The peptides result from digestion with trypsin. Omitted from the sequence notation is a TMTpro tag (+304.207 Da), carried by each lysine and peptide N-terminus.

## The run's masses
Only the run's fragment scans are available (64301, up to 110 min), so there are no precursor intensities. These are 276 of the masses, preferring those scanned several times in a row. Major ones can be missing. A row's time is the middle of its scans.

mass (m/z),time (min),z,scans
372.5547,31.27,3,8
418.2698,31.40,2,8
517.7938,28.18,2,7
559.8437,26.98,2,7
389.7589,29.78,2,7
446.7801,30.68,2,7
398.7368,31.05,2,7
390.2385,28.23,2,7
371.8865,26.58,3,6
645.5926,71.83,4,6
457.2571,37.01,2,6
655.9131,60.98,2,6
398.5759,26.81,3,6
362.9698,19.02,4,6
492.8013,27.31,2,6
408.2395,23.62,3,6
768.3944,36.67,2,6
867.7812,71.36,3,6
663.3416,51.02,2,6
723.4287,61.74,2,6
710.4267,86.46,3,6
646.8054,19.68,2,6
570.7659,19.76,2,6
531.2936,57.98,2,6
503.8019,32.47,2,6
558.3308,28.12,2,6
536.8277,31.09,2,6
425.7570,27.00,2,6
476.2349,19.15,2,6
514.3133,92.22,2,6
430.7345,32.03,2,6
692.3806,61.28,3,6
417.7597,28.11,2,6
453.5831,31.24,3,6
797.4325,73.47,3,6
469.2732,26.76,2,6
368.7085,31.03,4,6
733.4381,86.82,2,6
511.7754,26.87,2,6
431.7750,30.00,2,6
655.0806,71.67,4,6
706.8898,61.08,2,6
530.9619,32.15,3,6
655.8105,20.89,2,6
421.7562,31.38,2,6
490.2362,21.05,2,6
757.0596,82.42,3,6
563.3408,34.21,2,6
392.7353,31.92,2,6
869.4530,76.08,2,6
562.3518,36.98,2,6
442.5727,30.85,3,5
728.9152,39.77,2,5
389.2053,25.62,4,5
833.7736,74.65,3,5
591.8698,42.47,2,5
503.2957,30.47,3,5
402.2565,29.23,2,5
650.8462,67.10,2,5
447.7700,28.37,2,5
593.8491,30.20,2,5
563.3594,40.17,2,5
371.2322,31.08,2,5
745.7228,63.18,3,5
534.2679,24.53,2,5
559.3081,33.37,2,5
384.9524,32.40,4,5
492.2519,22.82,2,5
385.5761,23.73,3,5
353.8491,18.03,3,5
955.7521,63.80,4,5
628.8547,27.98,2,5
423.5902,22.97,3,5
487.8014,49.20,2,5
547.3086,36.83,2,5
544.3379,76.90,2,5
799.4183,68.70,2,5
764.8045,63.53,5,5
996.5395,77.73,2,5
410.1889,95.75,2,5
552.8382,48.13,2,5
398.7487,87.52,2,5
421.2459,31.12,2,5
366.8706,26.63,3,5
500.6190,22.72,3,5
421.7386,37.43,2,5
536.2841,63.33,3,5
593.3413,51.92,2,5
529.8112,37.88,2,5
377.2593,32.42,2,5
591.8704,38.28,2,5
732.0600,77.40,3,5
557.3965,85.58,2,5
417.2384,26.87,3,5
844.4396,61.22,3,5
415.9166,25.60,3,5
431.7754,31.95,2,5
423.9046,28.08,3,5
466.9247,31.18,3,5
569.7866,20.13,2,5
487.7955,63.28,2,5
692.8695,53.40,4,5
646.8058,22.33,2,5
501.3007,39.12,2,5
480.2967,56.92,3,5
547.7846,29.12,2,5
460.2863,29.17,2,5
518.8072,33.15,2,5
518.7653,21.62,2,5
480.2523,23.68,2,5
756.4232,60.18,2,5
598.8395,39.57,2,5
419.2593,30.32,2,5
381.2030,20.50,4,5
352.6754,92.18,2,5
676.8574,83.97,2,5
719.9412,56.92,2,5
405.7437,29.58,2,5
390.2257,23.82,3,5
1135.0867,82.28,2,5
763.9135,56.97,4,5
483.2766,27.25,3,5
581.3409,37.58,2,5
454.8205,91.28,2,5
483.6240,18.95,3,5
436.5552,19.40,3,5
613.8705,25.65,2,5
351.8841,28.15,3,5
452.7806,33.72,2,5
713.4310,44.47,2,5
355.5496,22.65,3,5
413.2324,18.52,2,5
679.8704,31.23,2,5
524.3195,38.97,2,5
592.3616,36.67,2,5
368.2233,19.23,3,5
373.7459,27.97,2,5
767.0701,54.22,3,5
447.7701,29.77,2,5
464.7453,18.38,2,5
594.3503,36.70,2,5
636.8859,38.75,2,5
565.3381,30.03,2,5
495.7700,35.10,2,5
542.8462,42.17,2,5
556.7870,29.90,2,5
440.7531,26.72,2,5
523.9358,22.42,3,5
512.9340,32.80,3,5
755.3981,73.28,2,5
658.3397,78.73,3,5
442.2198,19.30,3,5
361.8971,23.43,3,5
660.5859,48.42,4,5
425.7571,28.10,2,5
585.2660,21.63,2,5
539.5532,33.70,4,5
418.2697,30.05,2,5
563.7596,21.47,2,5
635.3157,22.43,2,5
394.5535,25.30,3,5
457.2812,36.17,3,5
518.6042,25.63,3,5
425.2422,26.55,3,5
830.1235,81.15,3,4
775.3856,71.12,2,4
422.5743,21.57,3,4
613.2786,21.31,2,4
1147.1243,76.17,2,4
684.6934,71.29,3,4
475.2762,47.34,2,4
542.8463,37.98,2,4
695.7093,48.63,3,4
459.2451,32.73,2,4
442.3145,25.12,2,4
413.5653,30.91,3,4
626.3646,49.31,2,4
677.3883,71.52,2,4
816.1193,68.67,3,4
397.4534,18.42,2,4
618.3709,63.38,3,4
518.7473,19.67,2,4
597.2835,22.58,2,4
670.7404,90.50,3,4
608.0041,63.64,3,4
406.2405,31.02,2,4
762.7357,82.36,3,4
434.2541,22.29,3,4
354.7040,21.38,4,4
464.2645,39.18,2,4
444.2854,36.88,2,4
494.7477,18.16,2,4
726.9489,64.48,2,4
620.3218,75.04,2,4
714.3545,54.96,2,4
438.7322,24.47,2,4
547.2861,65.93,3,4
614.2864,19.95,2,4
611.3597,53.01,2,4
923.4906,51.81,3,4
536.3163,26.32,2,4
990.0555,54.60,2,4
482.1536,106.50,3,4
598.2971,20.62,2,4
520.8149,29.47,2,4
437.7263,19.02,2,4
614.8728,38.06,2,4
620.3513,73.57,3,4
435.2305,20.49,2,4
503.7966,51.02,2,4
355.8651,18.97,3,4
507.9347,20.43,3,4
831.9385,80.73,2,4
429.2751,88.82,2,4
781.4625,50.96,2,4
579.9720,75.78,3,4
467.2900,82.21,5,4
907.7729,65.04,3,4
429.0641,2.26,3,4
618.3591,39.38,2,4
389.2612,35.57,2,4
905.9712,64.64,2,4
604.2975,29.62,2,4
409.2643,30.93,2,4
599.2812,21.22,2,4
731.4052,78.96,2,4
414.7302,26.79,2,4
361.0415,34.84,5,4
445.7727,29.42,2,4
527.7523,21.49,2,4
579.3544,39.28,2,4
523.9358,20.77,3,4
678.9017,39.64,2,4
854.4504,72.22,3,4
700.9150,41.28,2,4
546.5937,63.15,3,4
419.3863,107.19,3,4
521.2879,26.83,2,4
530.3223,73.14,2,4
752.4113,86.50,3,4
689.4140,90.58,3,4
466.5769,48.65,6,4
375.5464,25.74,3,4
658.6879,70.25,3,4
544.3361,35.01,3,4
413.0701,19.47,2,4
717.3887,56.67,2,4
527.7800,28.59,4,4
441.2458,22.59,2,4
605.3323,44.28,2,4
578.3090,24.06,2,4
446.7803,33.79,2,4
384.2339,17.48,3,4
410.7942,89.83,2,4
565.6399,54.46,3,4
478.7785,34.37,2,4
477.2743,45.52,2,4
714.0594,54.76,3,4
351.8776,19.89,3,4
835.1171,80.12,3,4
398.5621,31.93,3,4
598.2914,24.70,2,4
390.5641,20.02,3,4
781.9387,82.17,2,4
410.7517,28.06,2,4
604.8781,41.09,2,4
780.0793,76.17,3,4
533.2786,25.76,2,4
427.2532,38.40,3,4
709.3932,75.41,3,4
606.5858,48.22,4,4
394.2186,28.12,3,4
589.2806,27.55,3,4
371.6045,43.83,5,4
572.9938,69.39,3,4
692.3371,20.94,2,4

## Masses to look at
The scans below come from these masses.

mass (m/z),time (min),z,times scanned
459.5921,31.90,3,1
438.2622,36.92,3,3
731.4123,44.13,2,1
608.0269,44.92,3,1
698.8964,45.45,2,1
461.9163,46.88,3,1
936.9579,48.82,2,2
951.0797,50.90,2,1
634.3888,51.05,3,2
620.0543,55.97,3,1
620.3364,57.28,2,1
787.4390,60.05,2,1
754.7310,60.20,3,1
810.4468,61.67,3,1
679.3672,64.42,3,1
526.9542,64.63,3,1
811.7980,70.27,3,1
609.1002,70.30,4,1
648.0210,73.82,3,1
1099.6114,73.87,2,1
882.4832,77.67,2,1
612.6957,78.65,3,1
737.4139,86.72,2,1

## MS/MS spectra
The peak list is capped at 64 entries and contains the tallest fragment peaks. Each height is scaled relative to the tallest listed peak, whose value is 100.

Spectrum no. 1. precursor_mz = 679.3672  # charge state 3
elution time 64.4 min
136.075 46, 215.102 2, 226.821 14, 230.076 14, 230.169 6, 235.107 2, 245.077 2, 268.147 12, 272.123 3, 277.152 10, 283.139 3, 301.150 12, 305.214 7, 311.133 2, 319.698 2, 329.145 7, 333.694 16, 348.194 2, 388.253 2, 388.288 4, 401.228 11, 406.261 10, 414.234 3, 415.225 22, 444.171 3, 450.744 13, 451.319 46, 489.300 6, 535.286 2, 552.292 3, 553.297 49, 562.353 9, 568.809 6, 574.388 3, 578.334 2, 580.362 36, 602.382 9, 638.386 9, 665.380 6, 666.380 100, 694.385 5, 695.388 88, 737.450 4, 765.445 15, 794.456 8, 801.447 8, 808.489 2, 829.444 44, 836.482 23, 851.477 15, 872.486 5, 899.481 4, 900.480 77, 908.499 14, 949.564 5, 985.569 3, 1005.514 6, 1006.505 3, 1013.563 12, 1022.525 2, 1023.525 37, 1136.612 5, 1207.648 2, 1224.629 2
Rank 1: TM(ox)LYAIN(deam)GGVDEK
ID confidence: 99%
Ion assignments: 136.075 [Imm-Y], 215.102 [int(VD)], 230.076 [int(N(deam)GG)], 235.107 [int(YA)], 245.077 [int(DE)], 272.123 [int(GVD)], 277.152 [int(LY)], 305.214 [tag ion], 329.145 [int(N(deam)GGV)], 348.194 [y3^2+], 406.261 [b1], 451.319 [y1], 489.300 [b2-CH4SO], 535.286 [b2-H2O], 553.297 [b2], 562.353 [y2-H2O], 568.809 [y8^2+], 580.362 [y2], 602.382 [b3-CH4SO], 638.386 [a3], 666.380 [b3], 695.388 [y3], 765.445 [b4-CH4SO], 794.456 [y4], 801.447 [a4], 829.444 [b4], 836.482 [b5-CH4SO], 851.477 [y5], 872.486 [a5], 900.480 [b5], 908.499 [y6], 949.564 [b6-CH4SO], 985.569 [a6], 1005.514 [y7-H2O], 1006.505 [y7-NH3], 1013.563 [b6], 1023.525 [y7], 1136.612 [y8], 1207.648 [y9], 1224.629 [b9-H2O]

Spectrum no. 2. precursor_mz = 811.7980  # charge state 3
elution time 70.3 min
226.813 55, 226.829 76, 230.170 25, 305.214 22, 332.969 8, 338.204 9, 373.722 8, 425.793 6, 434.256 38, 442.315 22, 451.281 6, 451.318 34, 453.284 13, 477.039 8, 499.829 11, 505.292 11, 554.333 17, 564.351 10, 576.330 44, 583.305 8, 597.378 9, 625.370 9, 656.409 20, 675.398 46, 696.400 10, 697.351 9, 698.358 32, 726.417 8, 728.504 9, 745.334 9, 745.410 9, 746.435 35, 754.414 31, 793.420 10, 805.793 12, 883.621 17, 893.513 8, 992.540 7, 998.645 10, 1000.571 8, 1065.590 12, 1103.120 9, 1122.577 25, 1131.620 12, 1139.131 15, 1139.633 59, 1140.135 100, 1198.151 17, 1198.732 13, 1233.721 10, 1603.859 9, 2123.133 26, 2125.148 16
Rank 1: EAAVAFNDLAEDKK
ID confidence: 99%
Ion assignments: 305.214 [tag ion], 434.256 [b1], 442.315 [y2^2+], 451.318 [y1], 499.829 [y3^2+], 505.292 [b2], 564.351 [y4^2+], 576.330 [b3], 656.409 [y6^2+], 675.398 [b4], 746.435 [b5], 805.793 [prec-H2O^3+], 883.621 [y2], 893.513 [b6], 998.645 [y3], 1000.571 [y13^2+], 1122.577 [b8], 1198.732 [y5]

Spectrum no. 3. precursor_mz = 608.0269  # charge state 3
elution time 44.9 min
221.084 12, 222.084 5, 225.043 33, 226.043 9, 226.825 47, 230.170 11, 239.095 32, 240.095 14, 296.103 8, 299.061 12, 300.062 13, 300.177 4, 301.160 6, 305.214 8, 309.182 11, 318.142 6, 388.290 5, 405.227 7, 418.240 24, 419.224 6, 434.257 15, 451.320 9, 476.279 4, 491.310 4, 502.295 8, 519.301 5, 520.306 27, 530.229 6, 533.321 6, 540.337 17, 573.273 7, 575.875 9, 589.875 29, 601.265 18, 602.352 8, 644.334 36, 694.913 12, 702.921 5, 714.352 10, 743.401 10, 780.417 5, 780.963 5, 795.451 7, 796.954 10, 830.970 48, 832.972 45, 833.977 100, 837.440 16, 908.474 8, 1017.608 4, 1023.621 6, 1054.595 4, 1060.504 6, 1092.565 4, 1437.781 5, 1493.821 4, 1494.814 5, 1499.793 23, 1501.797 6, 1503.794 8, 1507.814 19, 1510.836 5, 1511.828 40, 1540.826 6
Rank 1: EVNKVPEGVSR
ID confidence: 99%
Ion assignments: 305.214 [tag ion], 418.240 [y4], 434.257 [b1], 533.321 [b2], 540.337 [b4^2+], 589.875 [b5^2+], 602.352 [prec-NH3^3+], 644.334 [y6], 694.913 [y10^2+], 702.921 [b7^2+], 743.401 [y7], 780.963 [b9^2+]

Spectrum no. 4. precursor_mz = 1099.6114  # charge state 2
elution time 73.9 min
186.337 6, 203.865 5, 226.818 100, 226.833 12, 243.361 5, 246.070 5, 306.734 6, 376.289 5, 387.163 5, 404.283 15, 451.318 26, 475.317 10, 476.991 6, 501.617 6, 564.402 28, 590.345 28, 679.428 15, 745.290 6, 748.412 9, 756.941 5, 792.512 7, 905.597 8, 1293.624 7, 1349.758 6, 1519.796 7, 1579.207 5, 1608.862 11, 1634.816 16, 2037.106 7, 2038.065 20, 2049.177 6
Rank 1: VADGTTGGSNELLDLK
ID confidence: 99%
Ion assignments: 376.289 [a1], 404.283 [b1], 451.318 [y1], 475.317 [b2], 564.402 [y2], 590.345 [b3], 679.428 [y3], 748.412 [b5], 792.512 [y4], 905.597 [y5], 1293.624 [b11], 1349.758 [y10], 1519.796 [b13], 1608.862 [y13], 1634.816 [b14]

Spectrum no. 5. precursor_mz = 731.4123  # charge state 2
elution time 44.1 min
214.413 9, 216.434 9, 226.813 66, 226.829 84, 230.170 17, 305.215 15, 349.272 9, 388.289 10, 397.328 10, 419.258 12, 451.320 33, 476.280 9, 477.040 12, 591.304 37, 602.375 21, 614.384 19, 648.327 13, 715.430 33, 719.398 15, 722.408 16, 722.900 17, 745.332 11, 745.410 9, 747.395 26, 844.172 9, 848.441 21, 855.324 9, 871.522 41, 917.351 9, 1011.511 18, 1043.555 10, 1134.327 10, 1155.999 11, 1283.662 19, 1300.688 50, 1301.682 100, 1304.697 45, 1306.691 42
Rank 1: NGDGVTYK
ID confidence: 99%
Ion assignments: 305.215 [tag ion], 419.258 [b1], 451.320 [y1], 476.280 [b2], 591.304 [b3], 614.384 [y2], 648.327 [b4], 715.430 [y3], 719.398 [a5], 722.408 [prec-H2O^2+], 722.900 [prec-NH3^2+], 747.395 [b5], 848.441 [b6], 871.522 [y5], 1011.511 [b7]

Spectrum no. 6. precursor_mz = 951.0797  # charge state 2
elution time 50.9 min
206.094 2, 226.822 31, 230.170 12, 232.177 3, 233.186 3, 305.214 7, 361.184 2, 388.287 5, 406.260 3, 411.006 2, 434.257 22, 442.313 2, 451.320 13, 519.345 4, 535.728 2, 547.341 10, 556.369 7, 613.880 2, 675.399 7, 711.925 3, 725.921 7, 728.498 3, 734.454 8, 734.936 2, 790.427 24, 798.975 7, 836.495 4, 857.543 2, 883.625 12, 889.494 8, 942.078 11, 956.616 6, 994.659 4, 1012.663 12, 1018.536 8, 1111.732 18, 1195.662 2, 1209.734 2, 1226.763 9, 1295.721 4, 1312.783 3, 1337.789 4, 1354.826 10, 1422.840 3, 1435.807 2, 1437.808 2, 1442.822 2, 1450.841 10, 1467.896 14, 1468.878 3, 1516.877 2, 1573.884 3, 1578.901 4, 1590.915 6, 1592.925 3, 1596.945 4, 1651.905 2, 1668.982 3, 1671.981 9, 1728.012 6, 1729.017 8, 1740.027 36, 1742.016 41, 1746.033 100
Rank 1: EIQDVEKK
ID confidence: 99%
Ion assignments: 305.214 [tag ion], 406.260 [a1], 434.257 [b1], 451.320 [y1], 519.345 [a2], 547.341 [b2], 556.369 [y4^2+], 613.880 [y5^2+], 675.399 [b3], 725.921 [b7^2+], 734.454 [y7^2+], 790.427 [b4], 883.625 [y2], 889.494 [b5], 942.078 [prec-H2O^2+], 994.659 [y3-H2O], 1012.663 [y3], 1018.536 [b6], 1111.732 [y4], 1209.734 [y5-NH3], 1226.763 [y5], 1337.789 [y6-NH3], 1354.826 [y6], 1422.840 [a7], 1450.841 [b7], 1467.896 [y7]

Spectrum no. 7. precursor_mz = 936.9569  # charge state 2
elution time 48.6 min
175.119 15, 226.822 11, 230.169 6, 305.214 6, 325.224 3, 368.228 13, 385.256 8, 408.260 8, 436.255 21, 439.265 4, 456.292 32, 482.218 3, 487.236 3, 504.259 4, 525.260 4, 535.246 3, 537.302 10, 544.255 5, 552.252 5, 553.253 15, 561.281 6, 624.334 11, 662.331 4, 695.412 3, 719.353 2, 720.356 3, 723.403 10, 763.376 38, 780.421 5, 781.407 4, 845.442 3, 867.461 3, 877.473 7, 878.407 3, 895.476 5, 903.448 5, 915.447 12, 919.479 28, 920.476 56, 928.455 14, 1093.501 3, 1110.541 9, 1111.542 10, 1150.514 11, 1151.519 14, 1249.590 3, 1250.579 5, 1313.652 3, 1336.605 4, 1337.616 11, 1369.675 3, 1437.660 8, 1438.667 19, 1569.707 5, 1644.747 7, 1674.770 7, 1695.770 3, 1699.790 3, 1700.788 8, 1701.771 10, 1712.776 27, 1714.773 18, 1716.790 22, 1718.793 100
Rank 1: MTSVGSQDTTGPMTR
ID confidence: 99%
Ion assignments: 175.119 [y1], 305.214 [tag ion], 408.260 [a1], 436.255 [b1], 487.236 [y4-NH3], 504.259 [y4], 537.302 [b2], 544.255 [y5-NH3], 561.281 [y5], 624.334 [b3], 662.331 [y6], 695.412 [a4], 723.403 [b4], 763.376 [y7], 780.421 [b5], 867.461 [b6], 878.407 [y8], 928.455 [prec-NH3^2+], 1093.501 [y10], 1110.541 [b8], 1111.542 [b8 13C], 1150.514 [y11], 1151.519 [y11 13C], 1249.590 [y12], 1336.605 [y13], 1437.660 [y14]

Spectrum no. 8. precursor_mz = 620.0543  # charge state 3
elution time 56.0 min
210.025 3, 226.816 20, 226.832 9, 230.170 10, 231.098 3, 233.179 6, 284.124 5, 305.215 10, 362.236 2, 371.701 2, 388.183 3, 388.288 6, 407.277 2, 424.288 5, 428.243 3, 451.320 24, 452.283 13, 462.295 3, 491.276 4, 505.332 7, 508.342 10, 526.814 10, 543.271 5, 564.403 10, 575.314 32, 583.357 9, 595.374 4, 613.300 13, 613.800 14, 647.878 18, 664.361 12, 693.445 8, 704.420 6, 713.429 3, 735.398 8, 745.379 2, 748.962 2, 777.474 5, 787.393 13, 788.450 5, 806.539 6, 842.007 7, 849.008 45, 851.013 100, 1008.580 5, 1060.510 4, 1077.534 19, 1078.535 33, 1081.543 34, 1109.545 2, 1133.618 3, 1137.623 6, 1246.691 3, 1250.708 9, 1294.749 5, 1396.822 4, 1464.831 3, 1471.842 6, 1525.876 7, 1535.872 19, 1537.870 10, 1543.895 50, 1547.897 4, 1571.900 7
Rank 1: GEKQ(deam)IEIK
ID confidence: 90%
Ion assignments: 305.215 [tag ion], 362.236 [b1], 451.320 [y1], 462.295 [b3^2+], 491.276 [b2], 526.814 [b4^2+], 564.403 [y2], 583.357 [b5^2+], 647.878 [b6^2+], 693.445 [y3], 704.420 [b7^2+], 748.962 [y7^2+], 1294.749 [b6]

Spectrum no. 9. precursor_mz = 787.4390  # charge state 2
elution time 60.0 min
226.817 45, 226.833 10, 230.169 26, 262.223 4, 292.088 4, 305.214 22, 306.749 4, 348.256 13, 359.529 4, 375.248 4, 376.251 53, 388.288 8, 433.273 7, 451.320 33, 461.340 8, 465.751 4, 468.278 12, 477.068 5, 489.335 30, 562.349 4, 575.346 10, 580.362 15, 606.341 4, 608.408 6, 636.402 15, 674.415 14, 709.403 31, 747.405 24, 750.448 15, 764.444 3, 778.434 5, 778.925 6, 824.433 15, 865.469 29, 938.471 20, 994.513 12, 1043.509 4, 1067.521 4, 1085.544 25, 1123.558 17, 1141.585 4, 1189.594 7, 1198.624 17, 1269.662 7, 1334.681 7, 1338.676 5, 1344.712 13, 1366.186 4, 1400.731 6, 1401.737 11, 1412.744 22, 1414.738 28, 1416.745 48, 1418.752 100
Rank 1: AIFNDEEK
ID confidence: 99%
Ion assignments: 305.214 [tag ion], 348.256 [a1], 376.251 [b1], 451.320 [y1], 461.340 [a2], 489.335 [b2], 562.349 [y2-H2O], 580.362 [y2], 608.408 [a3], 636.402 [b3], 709.403 [y3], 750.448 [b4], 778.434 [prec-H2O^2+], 778.925 [prec-NH3^2+], 824.433 [y4], 865.469 [b5], 938.471 [y5], 994.513 [b6], 1067.521 [y6-H2O], 1085.544 [y6], 1123.558 [b7], 1198.624 [y7]

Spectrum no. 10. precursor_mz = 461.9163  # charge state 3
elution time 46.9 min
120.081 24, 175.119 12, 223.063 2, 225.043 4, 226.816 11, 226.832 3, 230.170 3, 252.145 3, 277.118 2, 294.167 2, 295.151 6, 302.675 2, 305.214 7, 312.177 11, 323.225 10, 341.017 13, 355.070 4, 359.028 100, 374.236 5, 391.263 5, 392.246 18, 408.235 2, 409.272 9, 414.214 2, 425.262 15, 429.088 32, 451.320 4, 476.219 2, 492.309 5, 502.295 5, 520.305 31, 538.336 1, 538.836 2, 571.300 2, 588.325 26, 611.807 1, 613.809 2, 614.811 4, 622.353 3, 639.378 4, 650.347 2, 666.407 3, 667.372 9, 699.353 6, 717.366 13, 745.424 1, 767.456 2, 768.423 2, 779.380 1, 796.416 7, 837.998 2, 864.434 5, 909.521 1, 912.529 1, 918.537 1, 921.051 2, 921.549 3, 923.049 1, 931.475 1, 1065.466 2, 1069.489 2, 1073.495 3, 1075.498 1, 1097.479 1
Rank 1: SQFEYIHR
ID confidence: 99%
Ion assignments: 120.081 [Imm-F], 175.119 [y1], 277.118 [int(FE)], 294.167 [y2-H2O], 295.151 [y2-NH3], 305.214 [tag ion], 312.177 [y2], 392.246 [b1], 408.235 [y3-NH3], 414.214 [int(YIH)], 425.262 [y3], 492.309 [a2], 502.295 [b2-H2O], 520.305 [b2], 571.300 [y4-NH3], 588.325 [y4], 639.378 [a3], 650.347 [b3-NH3], 667.372 [b3], 699.353 [y5-H2O], 717.366 [y5], 768.423 [a4], 796.416 [b4], 864.434 [y6]

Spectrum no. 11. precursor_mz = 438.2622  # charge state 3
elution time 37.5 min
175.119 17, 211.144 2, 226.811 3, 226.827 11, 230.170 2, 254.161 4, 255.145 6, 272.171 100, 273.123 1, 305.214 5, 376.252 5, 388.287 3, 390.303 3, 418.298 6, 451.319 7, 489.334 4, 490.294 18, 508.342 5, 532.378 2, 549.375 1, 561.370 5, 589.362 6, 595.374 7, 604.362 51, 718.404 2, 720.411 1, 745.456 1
Rank 1: ANVESGK
ID confidence: 99%
Ion assignments: 305.214 [tag ion], 376.252 [b1], 451.319 [y1], 490.294 [b2], 508.342 [y2], 561.370 [a3], 589.362 [b3], 595.374 [y3], 718.404 [b4]

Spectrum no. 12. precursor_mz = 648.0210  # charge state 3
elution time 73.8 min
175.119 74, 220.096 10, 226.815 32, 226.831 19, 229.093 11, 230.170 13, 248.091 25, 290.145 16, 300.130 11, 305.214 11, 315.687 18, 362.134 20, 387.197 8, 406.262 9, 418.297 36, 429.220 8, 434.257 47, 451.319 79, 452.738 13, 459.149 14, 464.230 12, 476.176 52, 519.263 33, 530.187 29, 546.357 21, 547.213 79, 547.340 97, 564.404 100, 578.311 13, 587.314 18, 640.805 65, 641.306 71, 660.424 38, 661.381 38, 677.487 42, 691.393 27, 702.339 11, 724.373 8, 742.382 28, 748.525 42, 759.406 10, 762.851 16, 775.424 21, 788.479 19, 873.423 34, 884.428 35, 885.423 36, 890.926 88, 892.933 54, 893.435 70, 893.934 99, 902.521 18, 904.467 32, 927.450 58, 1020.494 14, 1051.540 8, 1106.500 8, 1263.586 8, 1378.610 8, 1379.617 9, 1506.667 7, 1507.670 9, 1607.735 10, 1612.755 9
Rank 1: EIIQNLPQDLSPDR
ID confidence: 99%
Ion assignments: 175.119 [y1], 290.145 [y2], 305.214 [tag ion], 387.197 [y3], 406.262 [a1], 434.257 [b1], 464.230 [y8^2+], 547.340 [b2], 587.314 [y5], 660.424 [b3], 702.339 [y6], 788.479 [b4], 902.521 [b5], 927.450 [y8]
Looks chimeric with: LQDNEFMEALRDR [z=3] - 546.357 [b2], 661.381 [b3], 759.406 [y6], 775.424 [b4], 904.467 [b5], 1051.540 [b6]

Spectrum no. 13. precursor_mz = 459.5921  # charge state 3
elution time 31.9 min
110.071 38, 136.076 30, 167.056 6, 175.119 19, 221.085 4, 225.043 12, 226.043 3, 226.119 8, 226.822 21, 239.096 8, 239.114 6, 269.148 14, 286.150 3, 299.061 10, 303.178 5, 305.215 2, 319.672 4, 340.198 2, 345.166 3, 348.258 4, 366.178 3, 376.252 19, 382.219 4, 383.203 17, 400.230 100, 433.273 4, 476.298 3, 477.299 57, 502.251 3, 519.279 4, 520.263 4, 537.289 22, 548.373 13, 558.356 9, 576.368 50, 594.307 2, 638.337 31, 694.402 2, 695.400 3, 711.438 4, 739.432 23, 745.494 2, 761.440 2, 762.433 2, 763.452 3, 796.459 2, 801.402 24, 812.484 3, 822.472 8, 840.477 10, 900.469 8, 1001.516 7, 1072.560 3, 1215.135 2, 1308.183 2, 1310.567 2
Rank 1: ATVYTHPQR
ID confidence: 99%
Ion assignments: 110.071 [Imm-H], 136.076 [Imm-Y], 175.119 [y1], 226.119 [int(PQ)], 239.114 [int(TH)], 269.148 [y4^2+], 286.150 [y2-NH3], 303.178 [y2], 305.215 [tag ion], 319.672 [y5^2+], 348.258 [a1], 376.252 [b1], 382.219 [y3-H2O], 383.203 [y3-NH3], 400.230 [y3], 477.299 [b2], 519.279 [y4-H2O], 520.263 [y4-NH3], 537.289 [y4], 548.373 [a3], 558.356 [b3-H2O], 576.368 [b3], 638.337 [y5], 711.438 [a4], 739.432 [b4], 801.402 [y6], 812.484 [a5], 822.472 [b5-H2O], 840.477 [b5], 900.469 [y7], 1001.516 [y8]

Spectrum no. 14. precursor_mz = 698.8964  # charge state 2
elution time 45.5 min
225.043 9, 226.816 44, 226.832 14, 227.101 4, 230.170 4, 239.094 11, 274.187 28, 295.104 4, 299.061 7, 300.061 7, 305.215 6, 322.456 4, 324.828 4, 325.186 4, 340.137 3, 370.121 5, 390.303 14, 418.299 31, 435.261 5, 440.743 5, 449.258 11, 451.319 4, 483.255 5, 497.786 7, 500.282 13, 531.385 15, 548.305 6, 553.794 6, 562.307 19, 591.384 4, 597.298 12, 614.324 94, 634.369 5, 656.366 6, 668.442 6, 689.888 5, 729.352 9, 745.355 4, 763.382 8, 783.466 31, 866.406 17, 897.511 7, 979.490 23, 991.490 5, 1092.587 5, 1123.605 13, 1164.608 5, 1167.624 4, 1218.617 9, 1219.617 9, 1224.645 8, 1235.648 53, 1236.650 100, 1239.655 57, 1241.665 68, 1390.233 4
Rank 1: ILHDNPEVR
ID confidence: 99%
Ion assignments: 227.101 [int(PE)], 274.187 [y2], 305.215 [tag ion], 390.303 [a1], 418.299 [b1], 440.743 [b5-NH3^2+], 449.258 [b5^2+], 483.255 [y4-NH3], 497.786 [b6^2+], 500.282 [y4], 531.385 [b2], 553.794 [b7-NH3^2+], 562.307 [b7^2+], 597.298 [y5-NH3], 614.324 [y5], 668.442 [b3], 689.888 [prec-H2O^2+], 729.352 [y6], 783.466 [b4], 866.406 [y7], 897.511 [b5], 979.490 [y8], 1123.605 [b7]

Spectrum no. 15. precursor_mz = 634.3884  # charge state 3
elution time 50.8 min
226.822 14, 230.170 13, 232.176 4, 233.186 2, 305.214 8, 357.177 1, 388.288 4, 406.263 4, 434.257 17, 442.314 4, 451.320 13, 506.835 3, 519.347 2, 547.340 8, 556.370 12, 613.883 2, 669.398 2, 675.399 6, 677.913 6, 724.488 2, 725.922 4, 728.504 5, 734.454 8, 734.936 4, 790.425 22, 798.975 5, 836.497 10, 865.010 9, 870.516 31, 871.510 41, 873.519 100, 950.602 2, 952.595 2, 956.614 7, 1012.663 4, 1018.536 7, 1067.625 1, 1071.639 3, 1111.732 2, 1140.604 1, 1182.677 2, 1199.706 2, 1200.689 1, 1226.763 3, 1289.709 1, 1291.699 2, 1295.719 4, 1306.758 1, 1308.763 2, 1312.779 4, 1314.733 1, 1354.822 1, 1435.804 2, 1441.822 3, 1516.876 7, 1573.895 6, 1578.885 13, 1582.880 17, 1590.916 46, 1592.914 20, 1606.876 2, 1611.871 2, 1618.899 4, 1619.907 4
The same neutral mass as scan 6, in a different charge state and at about the same time. Shared peaks include that scan's y1, y3, y4, y4^2+, y5, y5^2+, y6 and y7^2+.
Rank 1: EIQDVEKK
ID confidence: 99%
Ion assignments: 305.214 [tag ion], 357.177 [int(IQD)], 406.263 [a1], 434.257 [b1], 442.314 [y2^2+], 451.320 [y1], 506.835 [y3^2+], 519.347 [a2], 547.340 [b2], 556.370 [y4^2+], 613.883 [y5^2+], 669.398 [y6-NH3^2+], 675.399 [b3], 677.913 [y6^2+], 725.922 [b7^2+], 734.454 [y7^2+], 790.425 [b4], 1012.663 [y3], 1018.536 [b6], 1111.732 [y4], 1226.763 [y5], 1354.822 [y6]

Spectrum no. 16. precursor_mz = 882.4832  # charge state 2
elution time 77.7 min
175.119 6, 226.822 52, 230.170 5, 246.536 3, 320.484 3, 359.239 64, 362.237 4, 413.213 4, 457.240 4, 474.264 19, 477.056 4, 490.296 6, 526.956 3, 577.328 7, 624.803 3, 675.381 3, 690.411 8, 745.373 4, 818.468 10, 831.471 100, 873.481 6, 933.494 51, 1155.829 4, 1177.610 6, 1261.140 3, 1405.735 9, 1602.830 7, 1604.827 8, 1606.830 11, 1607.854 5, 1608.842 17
Rank 1: GQSLQDPFLN(deam)ALR
ID confidence: 99%
Ion assignments: 175.119 [y1], 359.239 [y3], 362.237 [b1], 457.240 [y4-NH3], 474.264 [y4], 490.296 [b2], 577.328 [b3], 690.411 [b4], 818.468 [b5], 831.471 [y7], 873.481 [prec-H2O^2+], 933.494 [b6], 1177.610 [b8], 1405.735 [b10]

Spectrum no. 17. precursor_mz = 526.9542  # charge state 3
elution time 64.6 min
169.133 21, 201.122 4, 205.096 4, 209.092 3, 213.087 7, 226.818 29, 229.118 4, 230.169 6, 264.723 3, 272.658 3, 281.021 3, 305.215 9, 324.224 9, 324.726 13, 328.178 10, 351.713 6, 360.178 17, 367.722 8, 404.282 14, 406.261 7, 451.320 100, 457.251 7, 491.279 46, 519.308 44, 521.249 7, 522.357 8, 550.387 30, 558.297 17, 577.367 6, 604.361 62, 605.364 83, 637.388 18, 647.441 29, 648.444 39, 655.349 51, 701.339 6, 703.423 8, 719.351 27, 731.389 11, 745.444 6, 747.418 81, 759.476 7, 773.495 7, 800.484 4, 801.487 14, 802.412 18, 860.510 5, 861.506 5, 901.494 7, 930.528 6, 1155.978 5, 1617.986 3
Rank 1: VDLDLPTM(ox)QAR
ID confidence: 98%
Ion assignments: 305.215 [tag ion], 328.178 [y6-CH4SO^2+], 360.178 [y6^2+], 404.282 [b1], 457.251 [y4-CH4SO], 519.308 [b2], 521.249 [y4], 558.297 [y5-CH4SO], 655.349 [y6-CH4SO], 701.339 [y6-H2O], 719.351 [y6], 747.418 [b4], 860.510 [b5], 861.506 [b5 13C]

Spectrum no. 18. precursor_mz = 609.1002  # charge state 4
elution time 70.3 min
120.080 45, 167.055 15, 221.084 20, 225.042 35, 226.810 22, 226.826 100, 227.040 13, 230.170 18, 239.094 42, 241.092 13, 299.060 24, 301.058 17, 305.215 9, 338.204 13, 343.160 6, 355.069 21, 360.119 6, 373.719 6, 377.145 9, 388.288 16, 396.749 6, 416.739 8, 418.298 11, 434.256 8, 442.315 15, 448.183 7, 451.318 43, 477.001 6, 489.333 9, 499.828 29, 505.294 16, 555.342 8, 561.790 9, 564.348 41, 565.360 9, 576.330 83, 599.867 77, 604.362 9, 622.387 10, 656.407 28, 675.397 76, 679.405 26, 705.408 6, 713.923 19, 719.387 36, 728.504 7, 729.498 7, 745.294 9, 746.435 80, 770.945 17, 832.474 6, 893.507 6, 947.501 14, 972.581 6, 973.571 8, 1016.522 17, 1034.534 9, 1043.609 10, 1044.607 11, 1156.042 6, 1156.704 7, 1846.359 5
Same neutral mass as scan 2, in a different charge state and at about the same time. The peaks in common include that scan's b4, b5, b6, y1, y2^2+, y3^2+, y4^2+ and y6^2+.
Rank 1: EAAVAFNDLAEDKK
ID confidence: 99%
Ion assignments: 120.080 [Imm-F], 305.215 [tag ion], 343.160 [int(NDL)], 377.145 [int(FND)], 434.256 [b1], 442.315 [y2^2+], 448.183 [int(AFND)], 451.318 [y1], 499.828 [y3^2+], 505.294 [b2], 555.342 [y4-H2O^2+], 564.348 [y4^2+], 576.330 [b3], 599.867 [y5^2+], 656.407 [y6^2+], 675.397 [b4], 705.408 [y7-NH3^2+], 713.923 [y7^2+], 746.435 [b5], 770.945 [y8^2+], 893.507 [b6]

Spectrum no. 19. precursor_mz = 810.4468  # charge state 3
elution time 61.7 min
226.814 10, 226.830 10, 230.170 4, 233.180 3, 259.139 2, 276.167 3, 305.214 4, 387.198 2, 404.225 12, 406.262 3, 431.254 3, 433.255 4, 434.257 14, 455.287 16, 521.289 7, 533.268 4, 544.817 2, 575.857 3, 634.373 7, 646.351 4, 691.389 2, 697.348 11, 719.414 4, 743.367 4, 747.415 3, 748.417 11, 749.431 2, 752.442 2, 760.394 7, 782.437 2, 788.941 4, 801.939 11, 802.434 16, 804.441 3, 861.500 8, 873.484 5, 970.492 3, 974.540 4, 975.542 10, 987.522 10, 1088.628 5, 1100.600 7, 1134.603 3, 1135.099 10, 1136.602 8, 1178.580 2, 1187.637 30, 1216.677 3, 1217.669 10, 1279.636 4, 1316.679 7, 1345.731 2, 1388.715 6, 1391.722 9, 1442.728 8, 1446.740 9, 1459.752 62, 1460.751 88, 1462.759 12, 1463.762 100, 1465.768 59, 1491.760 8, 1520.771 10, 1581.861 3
Rank 1: GKN(deam)QLTGETAEFAQVAR
ID confidence: 60%
Ion assignments: 305.214 [tag ion], 455.287 [b3^2+], 575.857 [b5^2+], 691.389 [y6], 719.414 [b8^2+], 804.441 [prec-H2O^3+], 1178.580 [y11], 1279.636 [y12], 1520.771 [y14]

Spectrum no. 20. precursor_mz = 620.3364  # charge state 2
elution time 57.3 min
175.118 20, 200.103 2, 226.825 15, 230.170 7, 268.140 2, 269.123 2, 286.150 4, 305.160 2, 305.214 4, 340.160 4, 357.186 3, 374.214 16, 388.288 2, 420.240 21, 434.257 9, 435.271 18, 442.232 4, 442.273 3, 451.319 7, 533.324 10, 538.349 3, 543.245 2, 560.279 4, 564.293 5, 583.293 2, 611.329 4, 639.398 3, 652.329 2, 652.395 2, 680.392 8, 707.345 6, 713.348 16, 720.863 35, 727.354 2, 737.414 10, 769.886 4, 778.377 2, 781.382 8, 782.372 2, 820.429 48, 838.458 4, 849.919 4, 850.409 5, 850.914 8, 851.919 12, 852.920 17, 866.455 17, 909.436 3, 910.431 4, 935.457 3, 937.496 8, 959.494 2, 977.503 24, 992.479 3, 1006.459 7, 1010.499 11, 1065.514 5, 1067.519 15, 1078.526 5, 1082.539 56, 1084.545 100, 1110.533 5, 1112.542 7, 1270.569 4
Rank 1: DLFGEAQR
ID confidence: 99%
Ion assignments: 175.118 [y1], 286.150 [y2-NH3], 305.214 [tag ion], 357.186 [y3-NH3], 374.214 [y3], 420.240 [b1], 533.324 [b2], 543.245 [y5-NH3], 560.279 [y5], 611.329 [prec-H2O^2+], 652.395 [a3], 680.392 [b3], 707.345 [y6], 737.414 [b4], 820.429 [y7], 838.458 [a5], 866.455 [b5], 937.496 [b6]

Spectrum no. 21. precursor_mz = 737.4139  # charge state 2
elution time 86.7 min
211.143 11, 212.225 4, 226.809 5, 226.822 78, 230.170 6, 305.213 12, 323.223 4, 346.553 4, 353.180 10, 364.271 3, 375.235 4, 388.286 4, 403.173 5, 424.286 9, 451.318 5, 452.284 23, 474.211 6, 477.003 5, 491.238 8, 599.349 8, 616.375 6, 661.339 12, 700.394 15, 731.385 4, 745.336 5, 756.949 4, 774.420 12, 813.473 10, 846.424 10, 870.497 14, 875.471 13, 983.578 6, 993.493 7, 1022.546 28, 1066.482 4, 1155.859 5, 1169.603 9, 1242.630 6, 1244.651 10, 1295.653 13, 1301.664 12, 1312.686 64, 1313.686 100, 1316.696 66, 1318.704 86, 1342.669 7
Rank 1: FFTIGLAGGMR
ID confidence: 99%
Ion assignments: 305.213 [tag ion], 403.173 [y4-NH3], 424.286 [a1], 452.284 [b1], 474.211 [y5-NH3], 491.238 [y5], 599.349 [b2], 661.339 [y7], 700.394 [b3], 774.420 [y8], 813.473 [b4], 870.497 [b5], 875.471 [y9], 983.578 [b6], 1022.546 [y10]

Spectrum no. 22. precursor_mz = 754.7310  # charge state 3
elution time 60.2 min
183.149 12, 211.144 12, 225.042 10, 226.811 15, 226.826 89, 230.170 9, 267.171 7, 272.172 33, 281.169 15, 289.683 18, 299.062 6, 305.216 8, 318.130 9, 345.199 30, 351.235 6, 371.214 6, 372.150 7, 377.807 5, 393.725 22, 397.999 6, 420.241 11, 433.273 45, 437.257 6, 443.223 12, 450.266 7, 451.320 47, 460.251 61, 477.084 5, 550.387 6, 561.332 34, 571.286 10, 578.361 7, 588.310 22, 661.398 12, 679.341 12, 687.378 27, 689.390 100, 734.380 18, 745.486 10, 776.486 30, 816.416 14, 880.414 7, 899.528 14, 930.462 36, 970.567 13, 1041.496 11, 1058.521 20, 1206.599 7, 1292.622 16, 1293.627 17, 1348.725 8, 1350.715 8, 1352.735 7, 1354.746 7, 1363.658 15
Rank 1: QQQPLASFQNEVQPSTR
ID confidence: 99%
Ion assignments: 183.149 [int(PL-CO)], 211.144 [int(PL)], 305.216 [tag ion], 372.150 [int(QNE)], 433.273 [b1], 443.223 [y4-NH3], 460.251 [y4], 561.332 [b2], 571.286 [y5-NH3], 588.310 [y5], 661.398 [a3], 687.378 [y6], 689.390 [b3], 816.416 [y7], 899.528 [b5], 930.462 [y8], 970.567 [b6], 1041.496 [y9-NH3], 1058.521 [y9], 1292.622 [y11], 1293.627 [y11 13C], 1363.658 [y12]

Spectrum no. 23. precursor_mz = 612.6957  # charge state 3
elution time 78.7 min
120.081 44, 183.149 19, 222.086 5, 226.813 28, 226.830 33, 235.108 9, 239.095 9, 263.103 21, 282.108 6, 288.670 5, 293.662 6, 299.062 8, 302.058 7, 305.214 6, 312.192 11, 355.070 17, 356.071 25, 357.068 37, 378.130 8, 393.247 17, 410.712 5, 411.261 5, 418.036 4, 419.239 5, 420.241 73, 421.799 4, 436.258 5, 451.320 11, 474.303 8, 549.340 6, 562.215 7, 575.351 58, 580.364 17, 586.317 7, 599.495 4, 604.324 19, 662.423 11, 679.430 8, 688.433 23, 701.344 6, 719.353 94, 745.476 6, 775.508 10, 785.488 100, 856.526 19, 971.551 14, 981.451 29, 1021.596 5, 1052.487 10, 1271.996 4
Rank 1: MILLMGGHVEK
ID confidence: 90%
Ion assignments: 305.214 [tag ion], 436.258 [b1], 451.320 [y1], 549.340 [b2], 580.364 [y2], 662.423 [b3], 679.430 [y3], 775.508 [b4]
Looks chimeric with: DPSDFDAPITVLSR [z=3] - 474.303 [y4], 575.351 [y5], 604.324 [b3], 688.433 [y6], 719.353 [b4], 785.488 [y7], 856.526 [y8], 971.551 [y9], 981.451 [b6], 1052.487 [b7]

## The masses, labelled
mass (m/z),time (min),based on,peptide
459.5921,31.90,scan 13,ATVYTHPQR
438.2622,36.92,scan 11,ANVESGK
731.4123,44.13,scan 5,NGDGVTYK
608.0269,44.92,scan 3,EVNKVPEGVSR
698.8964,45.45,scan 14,ILHDNPEVR
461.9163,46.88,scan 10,SQFEYIHR
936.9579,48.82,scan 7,MTSVGSQDTTGPMTR
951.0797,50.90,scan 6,EIQDVEKK
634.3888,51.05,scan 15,EIQDVEKK
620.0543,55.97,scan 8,GEKQ(deam)IEIK
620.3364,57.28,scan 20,DLFGEAQR
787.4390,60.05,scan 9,AIFNDEEK
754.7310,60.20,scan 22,QQQPLASFQNEVQPSTR
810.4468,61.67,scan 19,GKN(deam)QLTGETAEFAQVAR (uncertain)
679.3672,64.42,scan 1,TM(ox)LYAIN(deam)GGVDEK
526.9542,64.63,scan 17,VDLDLPTM(ox)QAR
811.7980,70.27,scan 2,EAAVAFNDLAEDKK
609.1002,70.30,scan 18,EAAVAFNDLAEDKK
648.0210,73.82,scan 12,EIIQNLPQDLSPDR
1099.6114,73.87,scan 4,VADGTTGGSNELLDLK
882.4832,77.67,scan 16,GQSLQDPFLN(deam)ALR
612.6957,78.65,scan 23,MILLMGGHVEK
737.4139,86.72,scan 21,FFTIGLAGGMR